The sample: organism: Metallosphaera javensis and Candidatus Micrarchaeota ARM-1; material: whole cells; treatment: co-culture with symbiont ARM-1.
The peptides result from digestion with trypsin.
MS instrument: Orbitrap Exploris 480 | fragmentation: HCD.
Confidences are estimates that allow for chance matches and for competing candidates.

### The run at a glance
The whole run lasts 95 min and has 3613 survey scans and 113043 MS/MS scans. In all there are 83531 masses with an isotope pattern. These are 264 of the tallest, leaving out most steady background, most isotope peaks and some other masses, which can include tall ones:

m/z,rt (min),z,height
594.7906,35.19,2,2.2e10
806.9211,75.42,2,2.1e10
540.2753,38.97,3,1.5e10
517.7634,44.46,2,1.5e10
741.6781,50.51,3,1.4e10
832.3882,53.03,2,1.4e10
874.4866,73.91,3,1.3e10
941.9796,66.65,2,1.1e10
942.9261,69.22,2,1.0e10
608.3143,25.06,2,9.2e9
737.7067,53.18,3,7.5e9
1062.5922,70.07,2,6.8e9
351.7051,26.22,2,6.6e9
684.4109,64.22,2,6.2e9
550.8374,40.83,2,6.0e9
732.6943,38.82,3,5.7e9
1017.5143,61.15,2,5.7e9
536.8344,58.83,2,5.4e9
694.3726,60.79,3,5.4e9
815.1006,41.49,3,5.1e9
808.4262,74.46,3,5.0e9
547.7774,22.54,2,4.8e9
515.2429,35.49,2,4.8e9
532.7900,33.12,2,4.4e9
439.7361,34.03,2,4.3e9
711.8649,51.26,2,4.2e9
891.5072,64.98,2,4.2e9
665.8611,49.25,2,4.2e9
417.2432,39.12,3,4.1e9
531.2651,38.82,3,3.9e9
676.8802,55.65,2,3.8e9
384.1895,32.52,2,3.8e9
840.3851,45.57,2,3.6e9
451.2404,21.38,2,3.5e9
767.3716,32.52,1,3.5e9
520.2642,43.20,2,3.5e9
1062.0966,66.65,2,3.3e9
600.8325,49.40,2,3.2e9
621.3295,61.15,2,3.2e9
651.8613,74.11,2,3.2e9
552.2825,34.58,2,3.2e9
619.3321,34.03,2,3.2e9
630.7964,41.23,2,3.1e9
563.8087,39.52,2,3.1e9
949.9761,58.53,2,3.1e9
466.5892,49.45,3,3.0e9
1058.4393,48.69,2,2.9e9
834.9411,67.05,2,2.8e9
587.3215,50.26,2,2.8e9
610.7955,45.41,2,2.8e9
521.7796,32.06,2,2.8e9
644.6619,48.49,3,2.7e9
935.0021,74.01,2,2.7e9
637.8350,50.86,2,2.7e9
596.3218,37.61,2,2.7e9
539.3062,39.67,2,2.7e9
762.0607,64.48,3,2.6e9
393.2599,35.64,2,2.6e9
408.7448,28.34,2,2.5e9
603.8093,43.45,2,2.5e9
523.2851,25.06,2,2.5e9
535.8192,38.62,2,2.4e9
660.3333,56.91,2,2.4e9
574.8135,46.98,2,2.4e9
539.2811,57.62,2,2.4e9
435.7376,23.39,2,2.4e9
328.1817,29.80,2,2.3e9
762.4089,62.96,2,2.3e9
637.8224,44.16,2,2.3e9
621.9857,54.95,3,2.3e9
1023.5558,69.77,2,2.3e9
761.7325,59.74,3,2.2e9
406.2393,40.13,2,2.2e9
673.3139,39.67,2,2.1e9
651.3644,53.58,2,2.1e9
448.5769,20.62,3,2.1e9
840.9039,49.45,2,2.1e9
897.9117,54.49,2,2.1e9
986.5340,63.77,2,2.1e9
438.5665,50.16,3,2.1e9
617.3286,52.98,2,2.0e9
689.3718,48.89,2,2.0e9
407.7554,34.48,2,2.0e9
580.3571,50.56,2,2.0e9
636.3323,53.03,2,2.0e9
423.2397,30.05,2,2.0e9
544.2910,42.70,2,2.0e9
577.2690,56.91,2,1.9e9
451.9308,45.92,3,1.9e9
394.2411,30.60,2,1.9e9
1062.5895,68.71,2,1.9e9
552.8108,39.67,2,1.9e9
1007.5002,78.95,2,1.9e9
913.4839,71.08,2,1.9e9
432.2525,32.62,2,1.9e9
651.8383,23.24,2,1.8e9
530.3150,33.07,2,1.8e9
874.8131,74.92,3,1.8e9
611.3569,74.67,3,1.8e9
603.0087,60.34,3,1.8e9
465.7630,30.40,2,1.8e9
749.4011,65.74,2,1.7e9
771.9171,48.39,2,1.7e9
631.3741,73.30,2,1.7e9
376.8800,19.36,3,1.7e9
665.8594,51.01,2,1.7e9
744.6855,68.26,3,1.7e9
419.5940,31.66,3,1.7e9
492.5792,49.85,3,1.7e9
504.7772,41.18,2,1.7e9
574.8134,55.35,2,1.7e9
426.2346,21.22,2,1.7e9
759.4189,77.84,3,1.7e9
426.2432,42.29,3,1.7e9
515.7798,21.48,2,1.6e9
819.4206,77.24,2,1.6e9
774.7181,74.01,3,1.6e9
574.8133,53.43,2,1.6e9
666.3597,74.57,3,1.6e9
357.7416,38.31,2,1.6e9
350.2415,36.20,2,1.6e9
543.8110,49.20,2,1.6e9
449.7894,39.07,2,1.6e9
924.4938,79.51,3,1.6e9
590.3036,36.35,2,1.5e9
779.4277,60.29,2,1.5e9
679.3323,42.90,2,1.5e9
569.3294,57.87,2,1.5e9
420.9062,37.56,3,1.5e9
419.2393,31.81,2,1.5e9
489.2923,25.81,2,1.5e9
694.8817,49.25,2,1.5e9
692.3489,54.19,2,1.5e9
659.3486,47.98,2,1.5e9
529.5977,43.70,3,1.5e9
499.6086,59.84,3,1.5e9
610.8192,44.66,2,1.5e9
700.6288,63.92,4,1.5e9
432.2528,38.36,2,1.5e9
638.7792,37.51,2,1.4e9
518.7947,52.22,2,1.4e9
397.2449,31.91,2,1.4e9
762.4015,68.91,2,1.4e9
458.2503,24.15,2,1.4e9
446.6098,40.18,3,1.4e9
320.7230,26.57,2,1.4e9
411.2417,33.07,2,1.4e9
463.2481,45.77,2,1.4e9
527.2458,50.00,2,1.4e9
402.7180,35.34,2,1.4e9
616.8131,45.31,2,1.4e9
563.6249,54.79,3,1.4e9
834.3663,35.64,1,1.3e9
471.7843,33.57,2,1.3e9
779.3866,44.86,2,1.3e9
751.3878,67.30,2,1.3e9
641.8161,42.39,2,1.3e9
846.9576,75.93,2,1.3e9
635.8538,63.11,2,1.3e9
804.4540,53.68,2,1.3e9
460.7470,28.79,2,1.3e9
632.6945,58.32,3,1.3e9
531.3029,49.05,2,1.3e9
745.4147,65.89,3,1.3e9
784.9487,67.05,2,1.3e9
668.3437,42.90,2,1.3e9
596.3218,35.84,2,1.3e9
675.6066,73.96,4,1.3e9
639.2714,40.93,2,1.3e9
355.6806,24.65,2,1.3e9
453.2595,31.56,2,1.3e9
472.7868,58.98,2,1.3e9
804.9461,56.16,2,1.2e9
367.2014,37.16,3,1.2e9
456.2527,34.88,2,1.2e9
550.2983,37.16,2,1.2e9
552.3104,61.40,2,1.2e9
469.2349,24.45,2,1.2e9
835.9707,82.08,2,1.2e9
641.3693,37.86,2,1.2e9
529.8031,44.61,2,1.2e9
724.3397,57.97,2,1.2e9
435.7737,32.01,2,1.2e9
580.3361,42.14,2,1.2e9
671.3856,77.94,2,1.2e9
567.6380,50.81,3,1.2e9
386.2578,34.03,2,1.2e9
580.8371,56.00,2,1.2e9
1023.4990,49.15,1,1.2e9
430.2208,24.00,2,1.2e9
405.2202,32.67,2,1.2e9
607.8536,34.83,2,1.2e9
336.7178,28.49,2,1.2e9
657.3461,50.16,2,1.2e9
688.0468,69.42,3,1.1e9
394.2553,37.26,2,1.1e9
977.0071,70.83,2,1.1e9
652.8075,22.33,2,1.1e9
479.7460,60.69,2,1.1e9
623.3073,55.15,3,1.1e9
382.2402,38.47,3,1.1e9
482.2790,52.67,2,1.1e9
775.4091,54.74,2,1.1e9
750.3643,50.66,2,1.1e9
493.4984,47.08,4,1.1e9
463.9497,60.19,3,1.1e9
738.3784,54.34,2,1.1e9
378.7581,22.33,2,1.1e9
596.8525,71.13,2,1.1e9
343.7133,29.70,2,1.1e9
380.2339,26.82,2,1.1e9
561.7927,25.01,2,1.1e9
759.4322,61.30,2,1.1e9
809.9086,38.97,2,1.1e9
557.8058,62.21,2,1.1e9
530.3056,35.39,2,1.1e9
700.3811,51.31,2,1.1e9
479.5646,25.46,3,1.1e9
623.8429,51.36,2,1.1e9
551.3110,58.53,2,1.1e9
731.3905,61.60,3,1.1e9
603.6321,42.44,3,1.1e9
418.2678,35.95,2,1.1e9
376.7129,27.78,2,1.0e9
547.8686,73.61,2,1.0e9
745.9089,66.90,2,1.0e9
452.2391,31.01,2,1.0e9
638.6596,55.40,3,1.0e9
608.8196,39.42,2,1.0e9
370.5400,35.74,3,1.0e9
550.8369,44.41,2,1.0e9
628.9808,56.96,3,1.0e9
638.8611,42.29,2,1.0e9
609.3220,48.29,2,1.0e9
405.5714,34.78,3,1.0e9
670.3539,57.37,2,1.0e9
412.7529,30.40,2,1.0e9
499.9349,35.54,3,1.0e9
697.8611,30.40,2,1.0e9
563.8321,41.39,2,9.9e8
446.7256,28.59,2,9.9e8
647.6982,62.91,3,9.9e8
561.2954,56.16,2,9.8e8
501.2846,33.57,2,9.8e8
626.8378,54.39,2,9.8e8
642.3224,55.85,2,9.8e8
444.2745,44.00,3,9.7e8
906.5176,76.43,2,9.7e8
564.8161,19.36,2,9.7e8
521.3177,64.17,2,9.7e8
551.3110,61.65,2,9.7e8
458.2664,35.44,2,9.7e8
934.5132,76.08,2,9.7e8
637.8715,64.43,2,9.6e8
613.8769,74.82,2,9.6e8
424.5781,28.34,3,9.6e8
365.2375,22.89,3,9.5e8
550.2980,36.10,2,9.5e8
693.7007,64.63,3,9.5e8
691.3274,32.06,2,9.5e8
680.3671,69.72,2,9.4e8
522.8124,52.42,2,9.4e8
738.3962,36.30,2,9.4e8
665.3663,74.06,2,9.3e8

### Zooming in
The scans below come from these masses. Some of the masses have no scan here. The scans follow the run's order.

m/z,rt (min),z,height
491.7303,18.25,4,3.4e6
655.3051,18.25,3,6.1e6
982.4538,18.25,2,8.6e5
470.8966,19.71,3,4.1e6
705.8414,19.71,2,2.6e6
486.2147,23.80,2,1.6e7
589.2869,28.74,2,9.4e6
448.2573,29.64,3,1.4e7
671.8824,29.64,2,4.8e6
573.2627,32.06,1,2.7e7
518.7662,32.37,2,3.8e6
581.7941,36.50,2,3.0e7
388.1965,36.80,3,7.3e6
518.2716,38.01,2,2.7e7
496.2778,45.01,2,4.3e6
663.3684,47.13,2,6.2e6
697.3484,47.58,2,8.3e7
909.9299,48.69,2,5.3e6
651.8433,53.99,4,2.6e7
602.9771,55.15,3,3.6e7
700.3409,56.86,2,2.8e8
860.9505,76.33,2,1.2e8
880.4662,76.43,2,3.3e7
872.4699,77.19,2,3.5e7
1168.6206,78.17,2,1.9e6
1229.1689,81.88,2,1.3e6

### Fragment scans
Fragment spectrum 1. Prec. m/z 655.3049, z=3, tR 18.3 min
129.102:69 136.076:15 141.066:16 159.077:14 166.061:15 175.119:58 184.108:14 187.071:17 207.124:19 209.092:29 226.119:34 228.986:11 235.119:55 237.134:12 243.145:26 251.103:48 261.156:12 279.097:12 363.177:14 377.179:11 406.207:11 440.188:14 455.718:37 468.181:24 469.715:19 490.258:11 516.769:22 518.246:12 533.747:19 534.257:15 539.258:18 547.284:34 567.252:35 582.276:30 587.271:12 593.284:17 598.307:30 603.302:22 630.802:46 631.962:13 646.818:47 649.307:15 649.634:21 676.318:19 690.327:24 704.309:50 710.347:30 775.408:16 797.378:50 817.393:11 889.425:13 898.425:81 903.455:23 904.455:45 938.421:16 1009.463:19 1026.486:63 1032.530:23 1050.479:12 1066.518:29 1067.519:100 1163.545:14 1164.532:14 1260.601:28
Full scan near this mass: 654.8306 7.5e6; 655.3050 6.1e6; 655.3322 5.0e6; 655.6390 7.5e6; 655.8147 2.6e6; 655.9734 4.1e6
Matched peaks: y1 +R = 175.119 | y3 +SD = 377.179 | y4 +I = 490.258 | y5 +G = 547.284 | y6 +Y = 710.347 | y7 +S = 797.378 | y8 +T = 898.425 | y9 +Q = 1026.486 | y10 +H = 1163.545 | y10^2 = 582.276 | y11 +P = 1260.601 | y11^2 = 630.802 | y14^2 +HVH = 817.393 | y16^2 +GS = 889.425 | y16^3 = 593.284 | b2 +AD = 187.071 | b5 +GSH = 468.181 | b6 +V = 567.252 | b7 +H = 704.309 | b9 +PH = 938.421 | b9^2 = 469.715 | b10^2 +Q = 533.747 | y9-17 = 1009.463 | y12-18^2 = 690.327 | a2 = 159.077 | a5 = 440.188 | a6 = 539.258 | a7 = 676.318 | parent-18^3 = 649.307 | parent-17^3 = 649.634 | HP-28 internal = 207.124 | HP internal = 235.119 | HV internal = 237.134 | SY internal = 251.103 | PHQ internal = 363.177 | Y immonium = 136.076
Best match: ADGSHVHPHQTSYGISDR
How sure: 99%
Could also be: none close

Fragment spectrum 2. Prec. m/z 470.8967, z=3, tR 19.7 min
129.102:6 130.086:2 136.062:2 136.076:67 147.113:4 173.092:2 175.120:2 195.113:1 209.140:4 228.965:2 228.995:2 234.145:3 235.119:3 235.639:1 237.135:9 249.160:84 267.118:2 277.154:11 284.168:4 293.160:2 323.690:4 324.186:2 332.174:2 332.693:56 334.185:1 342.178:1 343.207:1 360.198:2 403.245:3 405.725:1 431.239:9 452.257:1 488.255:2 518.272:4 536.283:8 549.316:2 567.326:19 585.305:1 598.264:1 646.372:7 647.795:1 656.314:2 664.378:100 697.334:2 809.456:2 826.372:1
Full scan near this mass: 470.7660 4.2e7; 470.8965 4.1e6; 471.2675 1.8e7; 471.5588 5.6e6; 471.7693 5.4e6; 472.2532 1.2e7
Matched peaks: y1 +R = 175.120 | y3 +QG = 360.198 | y4 +Q = 488.255 | y5 +P = 585.305 | y5^2 = 293.160 | y10^2 = 656.314 | b5 = 697.334 | b6 +E = 826.372 | y10-17^2 = 647.795 | Y immonium = 136.076
Best match: VYRYDEPQQGR
How sure: 98%
Could also be: none close

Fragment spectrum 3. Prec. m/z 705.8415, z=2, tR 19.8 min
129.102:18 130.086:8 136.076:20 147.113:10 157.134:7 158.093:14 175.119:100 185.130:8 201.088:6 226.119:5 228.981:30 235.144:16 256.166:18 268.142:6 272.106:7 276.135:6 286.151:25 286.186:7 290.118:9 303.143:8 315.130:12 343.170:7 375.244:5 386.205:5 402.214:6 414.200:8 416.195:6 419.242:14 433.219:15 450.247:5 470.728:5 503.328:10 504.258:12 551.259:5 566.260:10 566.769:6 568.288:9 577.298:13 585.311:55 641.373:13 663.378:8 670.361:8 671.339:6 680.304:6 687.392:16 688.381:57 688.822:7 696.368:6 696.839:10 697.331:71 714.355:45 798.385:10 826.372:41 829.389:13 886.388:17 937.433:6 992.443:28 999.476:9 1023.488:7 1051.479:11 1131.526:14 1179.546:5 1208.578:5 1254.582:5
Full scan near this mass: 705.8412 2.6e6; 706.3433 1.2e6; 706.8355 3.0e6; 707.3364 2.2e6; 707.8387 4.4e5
The same neutral mass as scan 2, at another charge and at about the same time. Shared peaks include that scan's b5, b6, y1 and y5.
Matched peaks: y1 +R = 175.119 | y5 = 585.311 | y6 +E = 714.355 | y7 +D = 829.389 | y8 +Y = 992.443 | b3 +VYR = 419.242 | b5 +YD = 697.331 | b6 +E = 826.372 | b8 +PQ = 1051.479 | b9 +Q = 1179.546 | y1-17 = 158.093 | y3-17 = 343.170 | y5-17 = 568.288 | y9-17 = 1131.526 | y9-17^2 = 566.260 | b3-17 = 402.214 | b5-17 = 680.304 | a2 = 235.144 | a8 = 1023.488 | parent-18^2 = 696.839 | PQ internal = 226.119 | Y immonium = 136.076
Best match: VYRYDEPQQGR
How sure: 99%
Could also be: none close
Further peaks fit a co-eluting peptide: AENVIHASDAEEK, 2+, precursor 706.84. Ions: y1 = 147.113 | b2 = 201.088 | b3 = 315.130 | b4 = 414.200 | y8 = 886.388 | b9 = 937.433 | y9 = 999.476

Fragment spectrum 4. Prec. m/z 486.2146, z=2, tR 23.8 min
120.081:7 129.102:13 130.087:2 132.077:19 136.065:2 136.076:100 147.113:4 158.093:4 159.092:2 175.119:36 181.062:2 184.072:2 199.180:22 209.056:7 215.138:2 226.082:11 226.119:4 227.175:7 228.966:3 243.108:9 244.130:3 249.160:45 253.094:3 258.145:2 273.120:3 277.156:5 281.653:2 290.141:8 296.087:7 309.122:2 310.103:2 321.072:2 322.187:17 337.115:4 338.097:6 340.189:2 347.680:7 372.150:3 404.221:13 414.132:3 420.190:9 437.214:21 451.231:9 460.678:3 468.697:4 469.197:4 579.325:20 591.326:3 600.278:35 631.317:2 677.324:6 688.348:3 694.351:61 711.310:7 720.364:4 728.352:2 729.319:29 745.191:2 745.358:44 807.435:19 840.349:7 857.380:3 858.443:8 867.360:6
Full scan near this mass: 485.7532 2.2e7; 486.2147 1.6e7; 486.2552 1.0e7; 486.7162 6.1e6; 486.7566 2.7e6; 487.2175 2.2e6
Matched peaks: y1 +R = 175.119 | y2 +D = 290.141 | y3 +F = 437.214 | y4 +Y = 600.278 | y5 +E = 729.319 | y6 +Q = 857.380 | b2 +NQ = 243.108 | b3 +E = 372.150 | y1-17 = 158.093 | y2-17 = 273.120 | y3-17 = 420.190 | y5-18 = 711.310 | y6-17 = 840.349 | b2-17 = 226.082 | F immonium = 120.081 | Y immonium = 136.076
Best match: NQEYFDR
How sure: 99%
Could also be: none close

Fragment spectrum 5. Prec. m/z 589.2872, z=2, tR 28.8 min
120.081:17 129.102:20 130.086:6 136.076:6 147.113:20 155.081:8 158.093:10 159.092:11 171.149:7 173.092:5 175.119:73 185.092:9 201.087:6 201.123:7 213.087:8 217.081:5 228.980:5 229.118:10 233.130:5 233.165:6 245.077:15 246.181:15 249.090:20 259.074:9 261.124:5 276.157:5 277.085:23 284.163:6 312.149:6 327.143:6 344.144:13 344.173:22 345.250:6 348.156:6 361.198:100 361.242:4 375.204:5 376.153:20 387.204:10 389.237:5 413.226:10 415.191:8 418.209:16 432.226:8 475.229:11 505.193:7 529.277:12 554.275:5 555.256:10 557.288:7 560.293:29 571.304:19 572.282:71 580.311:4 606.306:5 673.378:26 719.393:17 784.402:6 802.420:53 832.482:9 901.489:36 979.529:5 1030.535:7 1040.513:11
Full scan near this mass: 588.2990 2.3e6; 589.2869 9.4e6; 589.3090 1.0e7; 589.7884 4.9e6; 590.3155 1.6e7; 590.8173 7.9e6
Matched peaks: y1 +R = 175.119 | y3 +TH = 413.226 | y4 +F = 560.293 | y5 +I = 673.378 | y6 +E = 802.420 | y7 +V = 901.489 | y8 +E = 1030.535 | b2 +M(ox)E = 277.085 | b3 +V = 376.153 | b4 +E = 505.193 | y1-17 = 158.093 | b2-64 = 213.087 | b2-18 = 259.074 | a2 = 249.090 | a3 = 348.156 | parent-64^2 = 557.288 | F immonium = 120.081
Best match: M(ox)EVEIFTHR
How sure: 99%
Could also be: none close

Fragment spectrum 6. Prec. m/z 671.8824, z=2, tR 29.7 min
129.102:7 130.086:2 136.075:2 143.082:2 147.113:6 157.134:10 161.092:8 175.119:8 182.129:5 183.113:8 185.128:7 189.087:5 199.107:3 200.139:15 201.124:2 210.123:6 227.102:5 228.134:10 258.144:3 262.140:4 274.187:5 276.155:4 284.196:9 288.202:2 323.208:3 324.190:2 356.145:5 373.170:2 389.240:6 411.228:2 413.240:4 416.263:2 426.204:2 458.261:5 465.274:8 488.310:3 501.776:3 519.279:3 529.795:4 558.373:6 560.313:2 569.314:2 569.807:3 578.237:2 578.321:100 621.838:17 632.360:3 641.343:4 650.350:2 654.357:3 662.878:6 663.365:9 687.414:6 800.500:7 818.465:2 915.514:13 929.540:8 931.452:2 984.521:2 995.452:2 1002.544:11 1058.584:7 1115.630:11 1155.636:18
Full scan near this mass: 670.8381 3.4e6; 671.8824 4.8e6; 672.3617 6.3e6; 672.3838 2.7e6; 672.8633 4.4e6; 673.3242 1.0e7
Matched peaks: y1 +K = 147.113 | y2 +D = 262.140 | y4 +KE = 519.279 | y5 +L = 632.360 | y7 +SV = 818.465 | y8 +P = 915.514 | y8^2 = 458.261 | y9 +S = 1002.544 | y9^2 = 501.776 | y10 +I = 1115.630 | b2 +QV = 228.134 | y1-18 = 129.102 | y1-17 = 130.086 | y3-18 = 373.170 | b2-18 = 210.123 | b3-18 = 323.208 | b3-17 = 324.190 | b4-17 = 411.228 | a2 = 200.139 | parent-18^2 = 662.878 | parent-17^2 = 663.365
Best match: QVISPSVLKEDK
How sure: 99%
Could also be: none close

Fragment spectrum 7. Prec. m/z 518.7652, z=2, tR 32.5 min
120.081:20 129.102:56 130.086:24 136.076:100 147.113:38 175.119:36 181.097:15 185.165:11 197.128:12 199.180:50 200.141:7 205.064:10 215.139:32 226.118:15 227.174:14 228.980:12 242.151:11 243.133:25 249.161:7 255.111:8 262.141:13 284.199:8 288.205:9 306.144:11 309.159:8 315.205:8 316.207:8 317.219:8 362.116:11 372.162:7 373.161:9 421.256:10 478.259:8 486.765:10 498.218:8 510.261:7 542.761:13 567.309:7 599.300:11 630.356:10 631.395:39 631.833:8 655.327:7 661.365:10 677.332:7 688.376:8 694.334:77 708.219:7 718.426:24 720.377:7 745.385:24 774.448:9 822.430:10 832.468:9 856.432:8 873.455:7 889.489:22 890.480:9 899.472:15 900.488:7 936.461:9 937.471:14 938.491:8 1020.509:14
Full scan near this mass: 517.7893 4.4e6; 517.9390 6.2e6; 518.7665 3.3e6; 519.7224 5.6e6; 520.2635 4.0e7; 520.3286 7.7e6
Matched peaks: y1 +R = 175.119 | y3 +FV = 421.256 | y5 +PL = 631.395 | y6 +S = 718.426 | y7 +N = 832.468 | y8 +G = 889.489 | b2 +M(ox)G = 205.064 | b3-64 = 255.111 | parent-64^2 = 486.765 | F immonium = 120.081
Best match: M(ox)GNSPLFVR
How sure: 99%
Could also be: none close

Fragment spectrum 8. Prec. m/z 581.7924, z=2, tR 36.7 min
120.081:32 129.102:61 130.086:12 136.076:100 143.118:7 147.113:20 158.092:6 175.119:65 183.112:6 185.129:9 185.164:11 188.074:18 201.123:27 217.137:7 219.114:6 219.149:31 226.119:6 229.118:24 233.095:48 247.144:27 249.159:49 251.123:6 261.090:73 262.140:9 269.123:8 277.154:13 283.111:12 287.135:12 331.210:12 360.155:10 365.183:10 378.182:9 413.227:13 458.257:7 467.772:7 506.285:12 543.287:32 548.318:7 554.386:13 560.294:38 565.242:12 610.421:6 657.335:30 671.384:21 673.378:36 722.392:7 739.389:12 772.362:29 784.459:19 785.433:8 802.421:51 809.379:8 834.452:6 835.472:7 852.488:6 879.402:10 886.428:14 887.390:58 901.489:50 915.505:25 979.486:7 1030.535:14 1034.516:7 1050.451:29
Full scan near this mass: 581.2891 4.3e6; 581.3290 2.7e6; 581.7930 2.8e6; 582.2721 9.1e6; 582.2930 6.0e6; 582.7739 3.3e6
Matched peaks: y1 +R = 175.119 | y3 +TH = 413.227 | y4 +F = 560.294 | y5 +I = 673.378 | y6 +E = 802.421 | y7 +V = 901.489 | y8 +E = 1030.535 | b2 +ME = 261.090 | b3 +V = 360.155 | y1-17 = 158.092 | a2 = 233.095 | F immonium = 120.081
Best match: MEVEIFTHR selected as M+1
How sure: 99%
Could also be: none close

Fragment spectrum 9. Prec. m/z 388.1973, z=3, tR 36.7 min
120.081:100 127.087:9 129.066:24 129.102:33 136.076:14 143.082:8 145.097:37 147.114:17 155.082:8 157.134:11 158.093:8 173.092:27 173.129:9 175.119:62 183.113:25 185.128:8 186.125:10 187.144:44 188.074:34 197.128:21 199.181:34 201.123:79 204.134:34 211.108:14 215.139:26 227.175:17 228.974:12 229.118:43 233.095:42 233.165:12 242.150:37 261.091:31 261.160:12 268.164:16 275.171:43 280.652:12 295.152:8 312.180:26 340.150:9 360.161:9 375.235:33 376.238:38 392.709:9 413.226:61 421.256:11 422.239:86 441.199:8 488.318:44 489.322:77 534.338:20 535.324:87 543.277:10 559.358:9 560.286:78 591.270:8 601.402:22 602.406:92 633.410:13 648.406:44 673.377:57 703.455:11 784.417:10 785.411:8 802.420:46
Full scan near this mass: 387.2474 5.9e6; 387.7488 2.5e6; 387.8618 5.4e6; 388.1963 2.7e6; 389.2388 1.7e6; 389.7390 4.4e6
Matched peaks: y1 +R = 175.119 | y2 +H = 312.180 | y3 +T = 413.226 | y4^2 +F = 280.652 | y5 +I = 673.377 | y6 +E = 802.420 | b2 +ME = 261.091 | b3 +V = 360.161 | y1-17 = 158.093 | y2-17 = 295.152 | y6-18 = 784.417 | y6-18^2 = 392.709 | a2 = 233.095 | F immonium = 120.081
Best match: MEVEIFTHR selected as M+1
How sure: 99%
Could also be: none close

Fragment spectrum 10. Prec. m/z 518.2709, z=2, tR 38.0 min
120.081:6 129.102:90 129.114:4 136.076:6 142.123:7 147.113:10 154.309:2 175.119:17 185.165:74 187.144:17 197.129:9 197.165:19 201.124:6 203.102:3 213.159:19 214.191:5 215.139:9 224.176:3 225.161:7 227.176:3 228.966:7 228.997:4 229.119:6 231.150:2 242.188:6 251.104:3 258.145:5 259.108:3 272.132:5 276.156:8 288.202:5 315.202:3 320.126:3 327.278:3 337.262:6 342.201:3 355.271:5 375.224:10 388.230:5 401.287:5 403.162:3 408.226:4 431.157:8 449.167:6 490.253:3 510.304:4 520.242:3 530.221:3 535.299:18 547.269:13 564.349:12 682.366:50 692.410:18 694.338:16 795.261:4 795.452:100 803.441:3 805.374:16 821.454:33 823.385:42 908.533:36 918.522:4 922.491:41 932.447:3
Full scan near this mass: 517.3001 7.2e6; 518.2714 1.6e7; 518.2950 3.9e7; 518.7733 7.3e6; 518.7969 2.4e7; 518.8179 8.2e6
Matched peaks: y1 +K = 147.113 | y2 +E = 276.156 | y3 +V = 375.224 | y4 +D = 490.253 | y5 +G = 547.269 | y6 +F = 694.338 | y7 +E = 823.385 | b2 +LV = 213.159 | b3 +E = 342.201 | y1-18 = 129.102 | y2-18 = 258.145 | y7-18 = 805.374 | a2 = 185.165 | FGD internal = 320.126 | EFGD internal = 449.167 | F immonium = 120.081
Best match: LVEFGDVEK
How sure: 99%
Could also be: none close

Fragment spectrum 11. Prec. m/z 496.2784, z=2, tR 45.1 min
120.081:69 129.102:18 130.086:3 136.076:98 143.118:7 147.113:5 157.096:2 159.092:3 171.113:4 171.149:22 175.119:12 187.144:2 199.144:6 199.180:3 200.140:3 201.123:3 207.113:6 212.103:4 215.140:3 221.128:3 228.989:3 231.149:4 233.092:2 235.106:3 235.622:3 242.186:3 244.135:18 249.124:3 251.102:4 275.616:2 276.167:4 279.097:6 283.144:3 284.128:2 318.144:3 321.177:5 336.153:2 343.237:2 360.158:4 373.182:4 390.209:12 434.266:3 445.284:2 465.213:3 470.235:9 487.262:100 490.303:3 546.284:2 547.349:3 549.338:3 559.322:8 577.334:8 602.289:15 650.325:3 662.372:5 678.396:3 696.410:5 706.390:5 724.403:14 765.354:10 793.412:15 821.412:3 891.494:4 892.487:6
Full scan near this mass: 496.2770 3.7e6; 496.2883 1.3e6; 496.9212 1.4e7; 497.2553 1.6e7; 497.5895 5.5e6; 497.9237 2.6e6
Matched peaks: y1 +K = 147.113 | y3 +SS = 321.177 | y4 +L = 434.266 | y5 +I = 547.349 | y6 +D = 662.372 | y7 +M = 793.412 | y8 +V = 892.487 | b2 +VV = 199.144 | y1-18 = 129.102 | y1-17 = 130.086 | a2 = 171.149
Best match: VVMDILSSK
How sure: 90%
Could also be: none close

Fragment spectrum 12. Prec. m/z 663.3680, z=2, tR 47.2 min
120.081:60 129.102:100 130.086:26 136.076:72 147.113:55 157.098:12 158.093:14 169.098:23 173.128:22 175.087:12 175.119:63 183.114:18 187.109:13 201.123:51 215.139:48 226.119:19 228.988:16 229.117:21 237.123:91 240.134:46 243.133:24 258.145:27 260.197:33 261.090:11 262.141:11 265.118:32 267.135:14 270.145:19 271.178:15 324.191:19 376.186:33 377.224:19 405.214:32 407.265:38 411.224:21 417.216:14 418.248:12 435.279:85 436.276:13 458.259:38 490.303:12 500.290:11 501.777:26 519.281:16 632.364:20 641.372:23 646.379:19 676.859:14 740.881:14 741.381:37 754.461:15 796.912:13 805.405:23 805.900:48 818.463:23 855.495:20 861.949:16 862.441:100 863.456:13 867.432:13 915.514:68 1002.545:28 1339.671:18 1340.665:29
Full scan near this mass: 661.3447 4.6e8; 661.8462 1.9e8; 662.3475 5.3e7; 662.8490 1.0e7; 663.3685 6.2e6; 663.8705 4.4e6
Against scan 6, the neutral mass is about 17.03 Da lighter. Shared peaks include that scan's y2, y4, y5, y7, y8, y8^2, y9 and y9^2.
Matched peaks: y1 +K = 147.113 | y2 +D = 262.141 | y4 +KE = 519.281 | y5 +L = 632.364 | y7 +SV = 818.463 | y8 +P = 915.514 | y8^2 = 458.259 | y9 +S = 1002.545 | y9^2 = 501.777 | b3 +(pyro)-QVI = 324.191 | b4 +S = 411.224 | y1-18 = 129.102 | y1-17 = 130.086 | a2 = 183.114
Best match: (pyro)-QVISPSVLKEDK
How sure: 99%
Could also be: none close

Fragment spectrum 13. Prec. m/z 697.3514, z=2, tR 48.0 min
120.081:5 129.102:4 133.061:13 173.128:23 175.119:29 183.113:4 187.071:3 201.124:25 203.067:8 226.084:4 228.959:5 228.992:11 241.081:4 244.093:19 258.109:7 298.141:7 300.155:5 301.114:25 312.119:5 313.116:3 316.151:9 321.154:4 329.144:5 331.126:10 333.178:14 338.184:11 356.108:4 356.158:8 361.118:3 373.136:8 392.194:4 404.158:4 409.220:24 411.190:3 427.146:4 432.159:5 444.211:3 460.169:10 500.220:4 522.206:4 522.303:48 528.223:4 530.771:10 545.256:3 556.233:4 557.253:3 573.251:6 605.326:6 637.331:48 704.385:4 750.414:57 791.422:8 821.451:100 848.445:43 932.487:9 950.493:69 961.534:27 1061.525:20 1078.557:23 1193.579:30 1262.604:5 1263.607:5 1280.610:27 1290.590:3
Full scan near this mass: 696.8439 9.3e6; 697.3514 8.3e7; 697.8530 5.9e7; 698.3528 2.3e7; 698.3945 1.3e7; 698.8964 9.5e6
Matched peaks: y1 +R = 175.119 | y2 +Y = 338.184 | y3 +A = 409.220 | y4 +I = 522.303 | y5 +D = 637.331 | y6 +L = 750.414 | y7 +A = 821.451 | y8 +E = 950.493 | y9 +Q = 1078.557 | y10 +D = 1193.579 | y11 +S = 1280.610 | b2 +LS = 201.124 | b3 +D = 316.151 | b4 +Q = 444.211 | b5 +E = 573.251 | y2-17 = 321.154 | y3-17 = 392.194 | y8-18 = 932.487 | y9-17 = 1061.525 | y9-18^2 = 530.771 | y11-18 = 1262.604 | b2-18 = 183.113 | b3-18 = 298.141 | a2 = 173.128 | a5 = 545.256 | SD internal = 203.067 | DQ internal = 244.093 | QE internal = 258.109 | ALD internal = 300.155 | SDQ-18 internal = 313.116 | QEA internal = 329.144 | SDQ internal = 331.126 | DQE internal = 373.136 | SDQE internal = 460.169 | y11-18 iso1 = 1263.607
Best match: LSDQEALDIAYR
How sure: 99%
Could also be: none close

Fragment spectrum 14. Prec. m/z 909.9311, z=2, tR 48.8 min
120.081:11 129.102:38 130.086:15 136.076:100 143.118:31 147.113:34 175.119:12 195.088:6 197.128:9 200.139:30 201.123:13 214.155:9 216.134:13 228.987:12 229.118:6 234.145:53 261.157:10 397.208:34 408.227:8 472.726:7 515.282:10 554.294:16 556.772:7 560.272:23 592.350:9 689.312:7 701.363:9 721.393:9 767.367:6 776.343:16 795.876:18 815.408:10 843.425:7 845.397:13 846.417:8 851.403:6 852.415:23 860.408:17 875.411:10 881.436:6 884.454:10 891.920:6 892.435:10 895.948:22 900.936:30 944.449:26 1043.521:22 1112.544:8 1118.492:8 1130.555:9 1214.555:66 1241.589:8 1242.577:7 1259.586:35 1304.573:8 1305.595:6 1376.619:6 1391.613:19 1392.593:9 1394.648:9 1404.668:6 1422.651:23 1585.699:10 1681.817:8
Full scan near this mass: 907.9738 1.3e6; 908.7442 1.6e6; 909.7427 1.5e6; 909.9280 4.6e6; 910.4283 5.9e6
Matched peaks: y1 +K = 147.113 | y2 +S = 234.145 | y3 +Y = 397.208 | y4 +Y = 560.272 | y5 +E = 689.312 | y6 +S = 776.343 | y7 +V = 875.411 | y9 +NE = 1118.492 | y10 +W = 1304.573 | y11 +S = 1391.613 | y14^2 +LGK = 845.397 | b5 = 515.282 | b6 +W = 701.363 | b7 +N = 815.408 | b8 +E = 944.449 | b8^2 = 472.726 | b9 +V = 1043.521 | b10 +S = 1130.555 | b11 +E = 1259.586 | b12 +Y = 1422.651 | b13 +Y = 1585.699 | y1-18 = 129.102 | y1-17 = 130.086 | y2-18 = 216.134 | b10-18 = 1112.544 | b10-18^2 = 556.772 | b11-18 = 1241.589 | b11-17 = 1242.577 | a12 = 1394.648 | parent-18^2 = 900.936 | EV-28 internal = 201.123 | EV internal = 229.118 | Y immonium = 136.076
Best match: ELGKSWNEVSEYYSK
How sure: 99%
Could also be: none close

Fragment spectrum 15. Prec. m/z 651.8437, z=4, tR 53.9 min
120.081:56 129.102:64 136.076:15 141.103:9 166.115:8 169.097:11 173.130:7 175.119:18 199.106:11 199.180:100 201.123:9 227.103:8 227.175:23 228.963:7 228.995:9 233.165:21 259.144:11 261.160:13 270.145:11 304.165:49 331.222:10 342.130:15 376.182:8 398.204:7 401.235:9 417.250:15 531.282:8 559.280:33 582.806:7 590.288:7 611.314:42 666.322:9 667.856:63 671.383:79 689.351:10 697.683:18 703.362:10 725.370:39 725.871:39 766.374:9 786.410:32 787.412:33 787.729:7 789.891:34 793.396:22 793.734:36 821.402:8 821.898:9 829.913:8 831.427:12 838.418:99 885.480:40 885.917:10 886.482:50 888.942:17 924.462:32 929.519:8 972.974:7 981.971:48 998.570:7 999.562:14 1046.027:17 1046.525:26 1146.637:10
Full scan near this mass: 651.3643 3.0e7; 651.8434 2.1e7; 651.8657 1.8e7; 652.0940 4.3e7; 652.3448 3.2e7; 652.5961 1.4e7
Matched peaks: y1 +R = 175.119 | y2 +R = 331.222 | y2^2 = 166.115 | y9^2 = 582.806 | y10^2 +G = 611.314 | y11^2 +L = 667.856 | y12^2 +D = 725.370 | y13^2 +E = 789.891 | y14^2 +P = 838.418 | y14^3 = 559.280 | y15^2 +T = 888.942 | y16^2 +A = 924.462 | y17^2 +D = 981.971 | y18^2 +K = 1046.027 | y18^3 = 697.683 | y21^3 +SSI = 793.396 | b2 +II = 227.175 | b4 +SS = 401.235 | b9 = 929.519 | y14-17^2 = 829.913 | y17-18^2 = 972.974 | a2 = 199.180 | IS-28 internal = 173.130 | TP internal = 199.106 | IS internal = 201.123 | PE internal = 227.103 | ATP internal = 270.145 | PED internal = 342.130 | Y immonium = 136.076 | y12^2 iso1 = 725.871 | y21^3 iso1 = 793.734 | y18^2 iso1 = 1046.525
Best match: IISSIKDATPEDLGYAELVEERR
How sure: 99%
Could also be: none close
Further peaks fit a co-eluting peptide: GVFIVDPQGTIR, 2+, precursor 651.36. Ions: b3 = 304.165 | b4 = 417.250 | y6 = 671.383 | y7 = 786.410 | y8 = 885.480 | y9 = 998.570

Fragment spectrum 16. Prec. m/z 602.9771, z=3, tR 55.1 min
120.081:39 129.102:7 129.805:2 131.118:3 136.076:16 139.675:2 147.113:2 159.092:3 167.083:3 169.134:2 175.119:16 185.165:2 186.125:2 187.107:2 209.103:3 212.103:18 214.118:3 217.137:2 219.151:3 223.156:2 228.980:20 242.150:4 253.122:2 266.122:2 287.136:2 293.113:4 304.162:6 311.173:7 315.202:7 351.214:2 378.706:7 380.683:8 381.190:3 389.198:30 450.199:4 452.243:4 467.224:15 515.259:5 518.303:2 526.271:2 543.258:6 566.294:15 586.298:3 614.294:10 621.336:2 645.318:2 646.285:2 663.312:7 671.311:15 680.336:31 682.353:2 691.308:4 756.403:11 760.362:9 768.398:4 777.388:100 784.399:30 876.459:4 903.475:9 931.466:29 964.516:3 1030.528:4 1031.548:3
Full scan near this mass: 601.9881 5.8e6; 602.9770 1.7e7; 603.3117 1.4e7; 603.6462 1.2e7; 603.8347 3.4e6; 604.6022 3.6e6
Matched peaks: y1 +R = 175.119 | y2 +E = 304.162 | y3 +Y = 467.224 | y4 +V = 566.294 | y5 +N = 680.336 | y6 +P = 777.388 | y6^2 = 389.198 | b2 +YE = 293.113 | b4 +LH = 543.258 | b5 +A = 614.294 | b6 +G = 671.311 | b9 +VFI = 1030.528 | y2-17 = 287.136 | y3-17 = 450.199 | y5-17 = 663.312 | y6-17 = 760.362 | y6-17^2 = 380.683 | a4 = 515.259 | a5 = 586.298 | NV-28 internal = 186.125 | HA internal = 209.103 | PN internal = 212.103 | NV internal = 214.118 | HAG internal = 266.122 | PNV internal = 311.173 | F immonium = 120.081 | Y immonium = 136.076
Best match: YELHAGVFIPNVYER
How sure: 99%
Could also be: none close

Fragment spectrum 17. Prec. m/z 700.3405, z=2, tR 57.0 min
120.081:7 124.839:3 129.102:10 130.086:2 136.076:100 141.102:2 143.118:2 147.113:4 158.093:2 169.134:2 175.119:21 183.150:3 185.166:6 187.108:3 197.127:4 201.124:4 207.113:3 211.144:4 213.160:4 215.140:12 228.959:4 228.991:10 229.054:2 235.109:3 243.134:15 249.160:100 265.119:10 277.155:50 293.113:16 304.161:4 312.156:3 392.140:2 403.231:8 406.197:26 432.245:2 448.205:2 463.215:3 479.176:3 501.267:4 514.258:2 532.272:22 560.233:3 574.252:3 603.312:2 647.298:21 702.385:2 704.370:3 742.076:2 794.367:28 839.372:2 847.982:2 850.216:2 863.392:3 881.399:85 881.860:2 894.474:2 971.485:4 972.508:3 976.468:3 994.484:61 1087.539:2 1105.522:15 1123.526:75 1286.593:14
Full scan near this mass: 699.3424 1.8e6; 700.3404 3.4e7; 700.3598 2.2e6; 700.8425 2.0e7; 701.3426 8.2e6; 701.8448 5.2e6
Matched peaks: y1 +R = 175.119 | y2 +E = 304.161 | y3 +V = 403.231 | y4 +E = 532.272 | y5 +D = 647.298 | y6 +F = 794.367 | y7 +S = 881.399 | y8 +L = 994.484 | y9 +E = 1123.526 | y10 +Y = 1286.593 | b2 +LY = 277.155 | b3 +E = 406.197 | y1-17 = 158.093 | y4-18 = 514.258 | y7-18 = 863.392 | y8-18 = 976.468 | y9-18 = 1105.522 | b4-18 = 501.267 | a2 = 249.160 | LS internal = 201.124 | SF-28 internal = 207.113 | EL-28 internal = 215.140 | SF internal = 235.109 | EL internal = 243.134 | YE-28 internal = 265.119 | YE internal = 293.113 | LSFD internal = 463.215 | SFDE internal = 479.176 | F immonium = 120.081 | Y immonium = 136.076
Best match: LYELSFDEVER
How sure: 99%
Could also be: none close

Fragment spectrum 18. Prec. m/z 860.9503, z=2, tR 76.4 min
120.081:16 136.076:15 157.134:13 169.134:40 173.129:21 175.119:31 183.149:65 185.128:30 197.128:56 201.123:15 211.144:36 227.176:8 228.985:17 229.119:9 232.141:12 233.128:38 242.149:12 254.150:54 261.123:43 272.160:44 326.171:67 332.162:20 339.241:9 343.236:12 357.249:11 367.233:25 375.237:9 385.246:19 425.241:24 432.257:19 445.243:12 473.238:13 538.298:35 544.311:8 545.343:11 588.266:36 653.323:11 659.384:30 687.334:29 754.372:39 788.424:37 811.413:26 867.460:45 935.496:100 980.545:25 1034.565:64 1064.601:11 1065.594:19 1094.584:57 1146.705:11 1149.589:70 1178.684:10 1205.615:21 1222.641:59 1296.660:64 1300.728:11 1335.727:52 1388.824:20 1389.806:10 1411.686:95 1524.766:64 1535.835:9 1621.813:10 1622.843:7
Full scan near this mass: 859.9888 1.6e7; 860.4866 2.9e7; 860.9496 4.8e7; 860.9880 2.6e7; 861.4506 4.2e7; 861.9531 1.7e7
Matched peaks: y1 +R = 175.119 | y2 +G = 232.141 | y4 +SL = 432.257 | y5 +I = 545.343 | y6 +N = 659.384 | y7 +E = 788.424 | y8 +F = 935.496 | y9 +V = 1034.565 | y10 +D = 1149.589 | y11 +F = 1296.660 | y12 +D = 1411.686 | y13 +L = 1524.766 | y14 +P = 1621.813 | y14^2 = 811.413 | b2 +VP = 197.128 | b4 +LD = 425.241 | b6 +FD = 687.334 | y13-17^2 = 754.372 | a2 = 169.134 | IS-28 internal = 173.129 | PL-28 internal = 183.149 | IS internal = 201.123 | PL internal = 211.144 | LD internal = 229.119 | PLD internal = 326.171 | PLDF internal = 473.238 | PLDFD internal = 588.266 | F immonium = 120.081
Best match: VPLDFDVFENISLGR
How sure: 99%
Could also be: none close

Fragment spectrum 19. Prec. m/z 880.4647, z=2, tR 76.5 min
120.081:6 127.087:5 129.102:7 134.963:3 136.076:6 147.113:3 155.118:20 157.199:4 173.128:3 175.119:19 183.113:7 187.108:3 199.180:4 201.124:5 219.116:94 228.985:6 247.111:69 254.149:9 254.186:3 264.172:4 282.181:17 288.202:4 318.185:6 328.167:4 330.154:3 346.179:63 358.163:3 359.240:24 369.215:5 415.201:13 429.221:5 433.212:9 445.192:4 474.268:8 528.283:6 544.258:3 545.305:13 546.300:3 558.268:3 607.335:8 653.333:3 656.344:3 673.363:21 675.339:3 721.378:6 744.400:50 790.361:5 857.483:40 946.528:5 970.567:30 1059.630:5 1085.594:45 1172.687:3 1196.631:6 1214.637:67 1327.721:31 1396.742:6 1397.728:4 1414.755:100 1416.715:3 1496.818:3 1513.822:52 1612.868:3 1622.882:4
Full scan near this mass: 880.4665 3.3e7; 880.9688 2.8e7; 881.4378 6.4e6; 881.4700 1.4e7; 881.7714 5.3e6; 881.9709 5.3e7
Matched peaks: y1 +R = 175.119 | y2 +L = 288.202 | y3 +A = 359.240 | y4 +D = 474.268 | y5 +A = 545.305 | y6 +Q = 673.363 | y7 +A = 744.400 | y8 +L = 857.483 | y9 +L = 970.567 | y10 +D = 1085.594 | y11 +E = 1214.637 | y12 +L = 1327.721 | y13 +S = 1414.755 | y14 +V = 1513.822 | b2 +M(ox)V = 247.111 | b3 +V = 346.179 | b4 +S = 433.212 | b5 +L = 546.300 | b6 +E = 675.339 | b7 +D = 790.361 | y11-18 = 1196.631 | y13-18 = 1396.742 | y13-17 = 1397.728 | b2-64 = 183.113 | b3-64 = 282.181 | b3-18 = 328.167 | b4-64 = 369.215 | b4-18 = 415.201 | b5-18 = 528.283 | a2 = 219.116 | a3 = 318.185 | SL-28 internal = 173.128 | VS internal = 187.108 | SL internal = 201.124 | LED internal = 358.163 | SLED internal = 445.192
Best match: M(ox)VVSLEDLLAQADALR
How sure: 99%
Could also be: none close

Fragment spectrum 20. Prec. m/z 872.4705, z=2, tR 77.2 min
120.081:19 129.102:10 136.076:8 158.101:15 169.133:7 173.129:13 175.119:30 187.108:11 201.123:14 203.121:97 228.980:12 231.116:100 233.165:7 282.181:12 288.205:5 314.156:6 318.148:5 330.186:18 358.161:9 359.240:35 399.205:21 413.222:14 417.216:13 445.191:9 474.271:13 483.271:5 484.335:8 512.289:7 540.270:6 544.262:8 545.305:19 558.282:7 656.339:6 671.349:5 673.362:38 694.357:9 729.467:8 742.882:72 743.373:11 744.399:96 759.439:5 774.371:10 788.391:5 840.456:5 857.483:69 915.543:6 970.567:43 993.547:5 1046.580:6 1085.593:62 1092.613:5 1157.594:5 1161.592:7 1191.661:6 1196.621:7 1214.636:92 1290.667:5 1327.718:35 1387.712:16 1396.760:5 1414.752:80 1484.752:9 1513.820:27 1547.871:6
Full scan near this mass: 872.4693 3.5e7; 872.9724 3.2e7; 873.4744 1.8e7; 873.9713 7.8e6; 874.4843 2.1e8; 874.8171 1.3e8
Compared with scan 19, this peptide measures about 15.99 Da lighter. Recurring here: that scan's y7, y8, y9, y10, y11, y12, y13 and y14. Shifted by that mass: that scan's b2 to 231.116, b3 to 330.186, b4 to 417.216, b7 to 774.371.
Matched peaks: y1 +R = 175.119 | y2 +L = 288.205 | y3 +A = 359.240 | y4 +D = 474.271 | y5 +A = 545.305 | y6 +Q = 673.362 | y7 +A = 744.399 | y8 +L = 857.483 | y9 +L = 970.567 | y10 +D = 1085.593 | y11 +E = 1214.636 | y12 +L = 1327.718 | y13 +S = 1414.752 | y14 +V = 1513.820 | b2 +MV = 231.116 | b3 +V = 330.186 | b4 +S = 417.216 | b7 +LED = 774.371 | y6-17 = 656.339 | y8-17 = 840.456 | y11-18 = 1196.621 | b4-18 = 399.205 | b5-18 = 512.289 | a2 = 203.121 | SL-28 internal = 173.129 | VS internal = 187.108 | SL internal = 201.123 | LED internal = 358.161 | SLED internal = 445.191
Best match: MVVSLEDLLAQADALR
How sure: 99%
Could also be: none close

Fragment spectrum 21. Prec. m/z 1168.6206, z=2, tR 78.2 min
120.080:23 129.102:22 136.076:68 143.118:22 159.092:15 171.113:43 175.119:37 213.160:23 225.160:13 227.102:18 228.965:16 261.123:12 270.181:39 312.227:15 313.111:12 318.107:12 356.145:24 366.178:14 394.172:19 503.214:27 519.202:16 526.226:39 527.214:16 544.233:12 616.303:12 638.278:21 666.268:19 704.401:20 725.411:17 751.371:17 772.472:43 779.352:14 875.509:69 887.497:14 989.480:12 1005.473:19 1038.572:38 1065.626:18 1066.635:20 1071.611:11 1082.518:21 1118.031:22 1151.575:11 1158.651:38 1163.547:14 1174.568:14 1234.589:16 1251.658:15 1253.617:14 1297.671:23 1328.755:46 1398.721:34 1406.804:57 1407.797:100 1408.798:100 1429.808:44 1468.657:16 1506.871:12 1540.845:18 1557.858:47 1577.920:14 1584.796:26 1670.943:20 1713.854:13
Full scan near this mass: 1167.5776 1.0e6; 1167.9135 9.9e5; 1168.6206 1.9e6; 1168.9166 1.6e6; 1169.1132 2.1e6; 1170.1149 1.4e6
Matched peaks: y1 +R = 175.119 | y7 = 772.472 | y8 +D = 887.497 | y10 +AI = 1071.611 | y11 +S = 1158.651 | y13 +GI = 1328.755 | y14 +T = 1429.808 | y15 +Q = 1557.858 | y16 +I = 1670.943 | y19^2 +EEF = 1038.572 | b2 +YP = 261.123 | b4 +EE = 519.202 | b5 +F = 666.268 | b6 +I = 779.352 | y15-17 = 1540.845 | a5 = 638.278 | a6 = 751.371 | PEE internal = 356.145 | PEEF internal = 503.214 | F immonium = 120.080 | Y immonium = 136.076
Best match: YPEEFIQTGISAIDGLNSLLR
How sure: 90%
Could also be: none close

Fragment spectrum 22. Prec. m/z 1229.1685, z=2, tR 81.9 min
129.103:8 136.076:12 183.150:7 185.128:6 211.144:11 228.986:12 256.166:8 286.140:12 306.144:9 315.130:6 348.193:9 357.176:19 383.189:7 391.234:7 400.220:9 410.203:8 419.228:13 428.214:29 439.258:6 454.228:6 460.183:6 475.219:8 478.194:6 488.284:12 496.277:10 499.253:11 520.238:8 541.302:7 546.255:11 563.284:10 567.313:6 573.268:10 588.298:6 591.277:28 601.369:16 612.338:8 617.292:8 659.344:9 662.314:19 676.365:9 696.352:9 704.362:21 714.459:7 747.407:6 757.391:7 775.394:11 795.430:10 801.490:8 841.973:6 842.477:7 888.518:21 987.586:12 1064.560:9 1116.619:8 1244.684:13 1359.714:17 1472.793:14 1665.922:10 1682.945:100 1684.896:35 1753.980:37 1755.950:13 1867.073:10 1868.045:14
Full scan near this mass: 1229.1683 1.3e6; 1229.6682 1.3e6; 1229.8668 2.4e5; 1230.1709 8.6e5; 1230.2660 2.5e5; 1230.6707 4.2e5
Matched peaks: y4 = 488.284 | y5 +L = 601.369 | y6 +I = 714.459 | y7 +S = 801.490 | y8 +S = 888.518 | y9 +V = 987.586 | y10 +E = 1116.619 | y11 +Q = 1244.684 | y12 +D = 1359.714 | y13 +I = 1472.793 | y15 +PI = 1682.945 | y15^2 = 841.973 | y16 +A = 1753.980 | y17 +L = 1867.073 | b3 +GDL = 286.140 | b4 +A = 357.176 | b5 +A = 428.214 | b6 +Y = 591.277 | b7 +L = 704.362 | b8 +A = 775.394 | y1-18 = 129.103 | y15-17 = 1665.922 | b5-18 = 410.203 | b6-18 = 573.268 | b8-18 = 757.391 | a5 = 400.220 | a6 = 563.284 | a7 = 676.365 | a8 = 747.407 | PI-28 internal = 183.150 | LA internal = 185.128 | PI internal = 211.144 | LAA internal = 256.166 | AAY internal = 306.144 | AYL internal = 348.193 | LAAY internal = 419.228 | PIID internal = 439.258 | PIIDQ internal = 567.313 | Y immonium = 136.076 | y15^2 iso1 = 842.477
Best match: GDLAAYLAPIIDQEVSSILNQVK
How sure: 99%
Could also be: none close

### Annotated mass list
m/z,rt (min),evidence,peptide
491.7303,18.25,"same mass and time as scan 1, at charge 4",ADGSHVHPHQTSYGISDR
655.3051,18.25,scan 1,ADGSHVHPHQTSYGISDR
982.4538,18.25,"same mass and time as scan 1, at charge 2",ADGSHVHPHQTSYGISDR
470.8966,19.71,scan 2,VYRYDEPQQGR
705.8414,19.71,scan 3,VYRYDEPQQGR
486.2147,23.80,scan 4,NQEYFDR
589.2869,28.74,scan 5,M(ox)EVEIFTHR
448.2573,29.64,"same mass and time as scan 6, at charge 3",QVISPSVLKEDK
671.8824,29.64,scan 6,QVISPSVLKEDK
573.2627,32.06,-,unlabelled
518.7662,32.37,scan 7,M(ox)GNSPLFVR
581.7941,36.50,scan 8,MEVEIFTHR selected as M+1
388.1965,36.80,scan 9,MEVEIFTHR selected as M+1
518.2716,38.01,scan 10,LVEFGDVEK
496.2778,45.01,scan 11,VVMDILSSK
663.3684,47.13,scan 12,(pyro)-QVISPSVLKEDK
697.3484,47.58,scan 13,LSDQEALDIAYR
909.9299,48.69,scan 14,ELGKSWNEVSEYYSK
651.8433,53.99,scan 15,IISSIKDATPEDLGYAELVEERR
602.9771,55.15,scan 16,YELHAGVFIPNVYER
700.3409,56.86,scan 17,LYELSFDEVER
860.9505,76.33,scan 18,VPLDFDVFENISLGR
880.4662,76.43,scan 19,M(ox)VVSLEDLLAQADALR
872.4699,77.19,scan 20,MVVSLEDLLAQADALR
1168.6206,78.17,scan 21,YPEEFIQTGISAIDGLNSLLR
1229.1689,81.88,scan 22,GDLAAYLAPIIDQEVSSILNQVK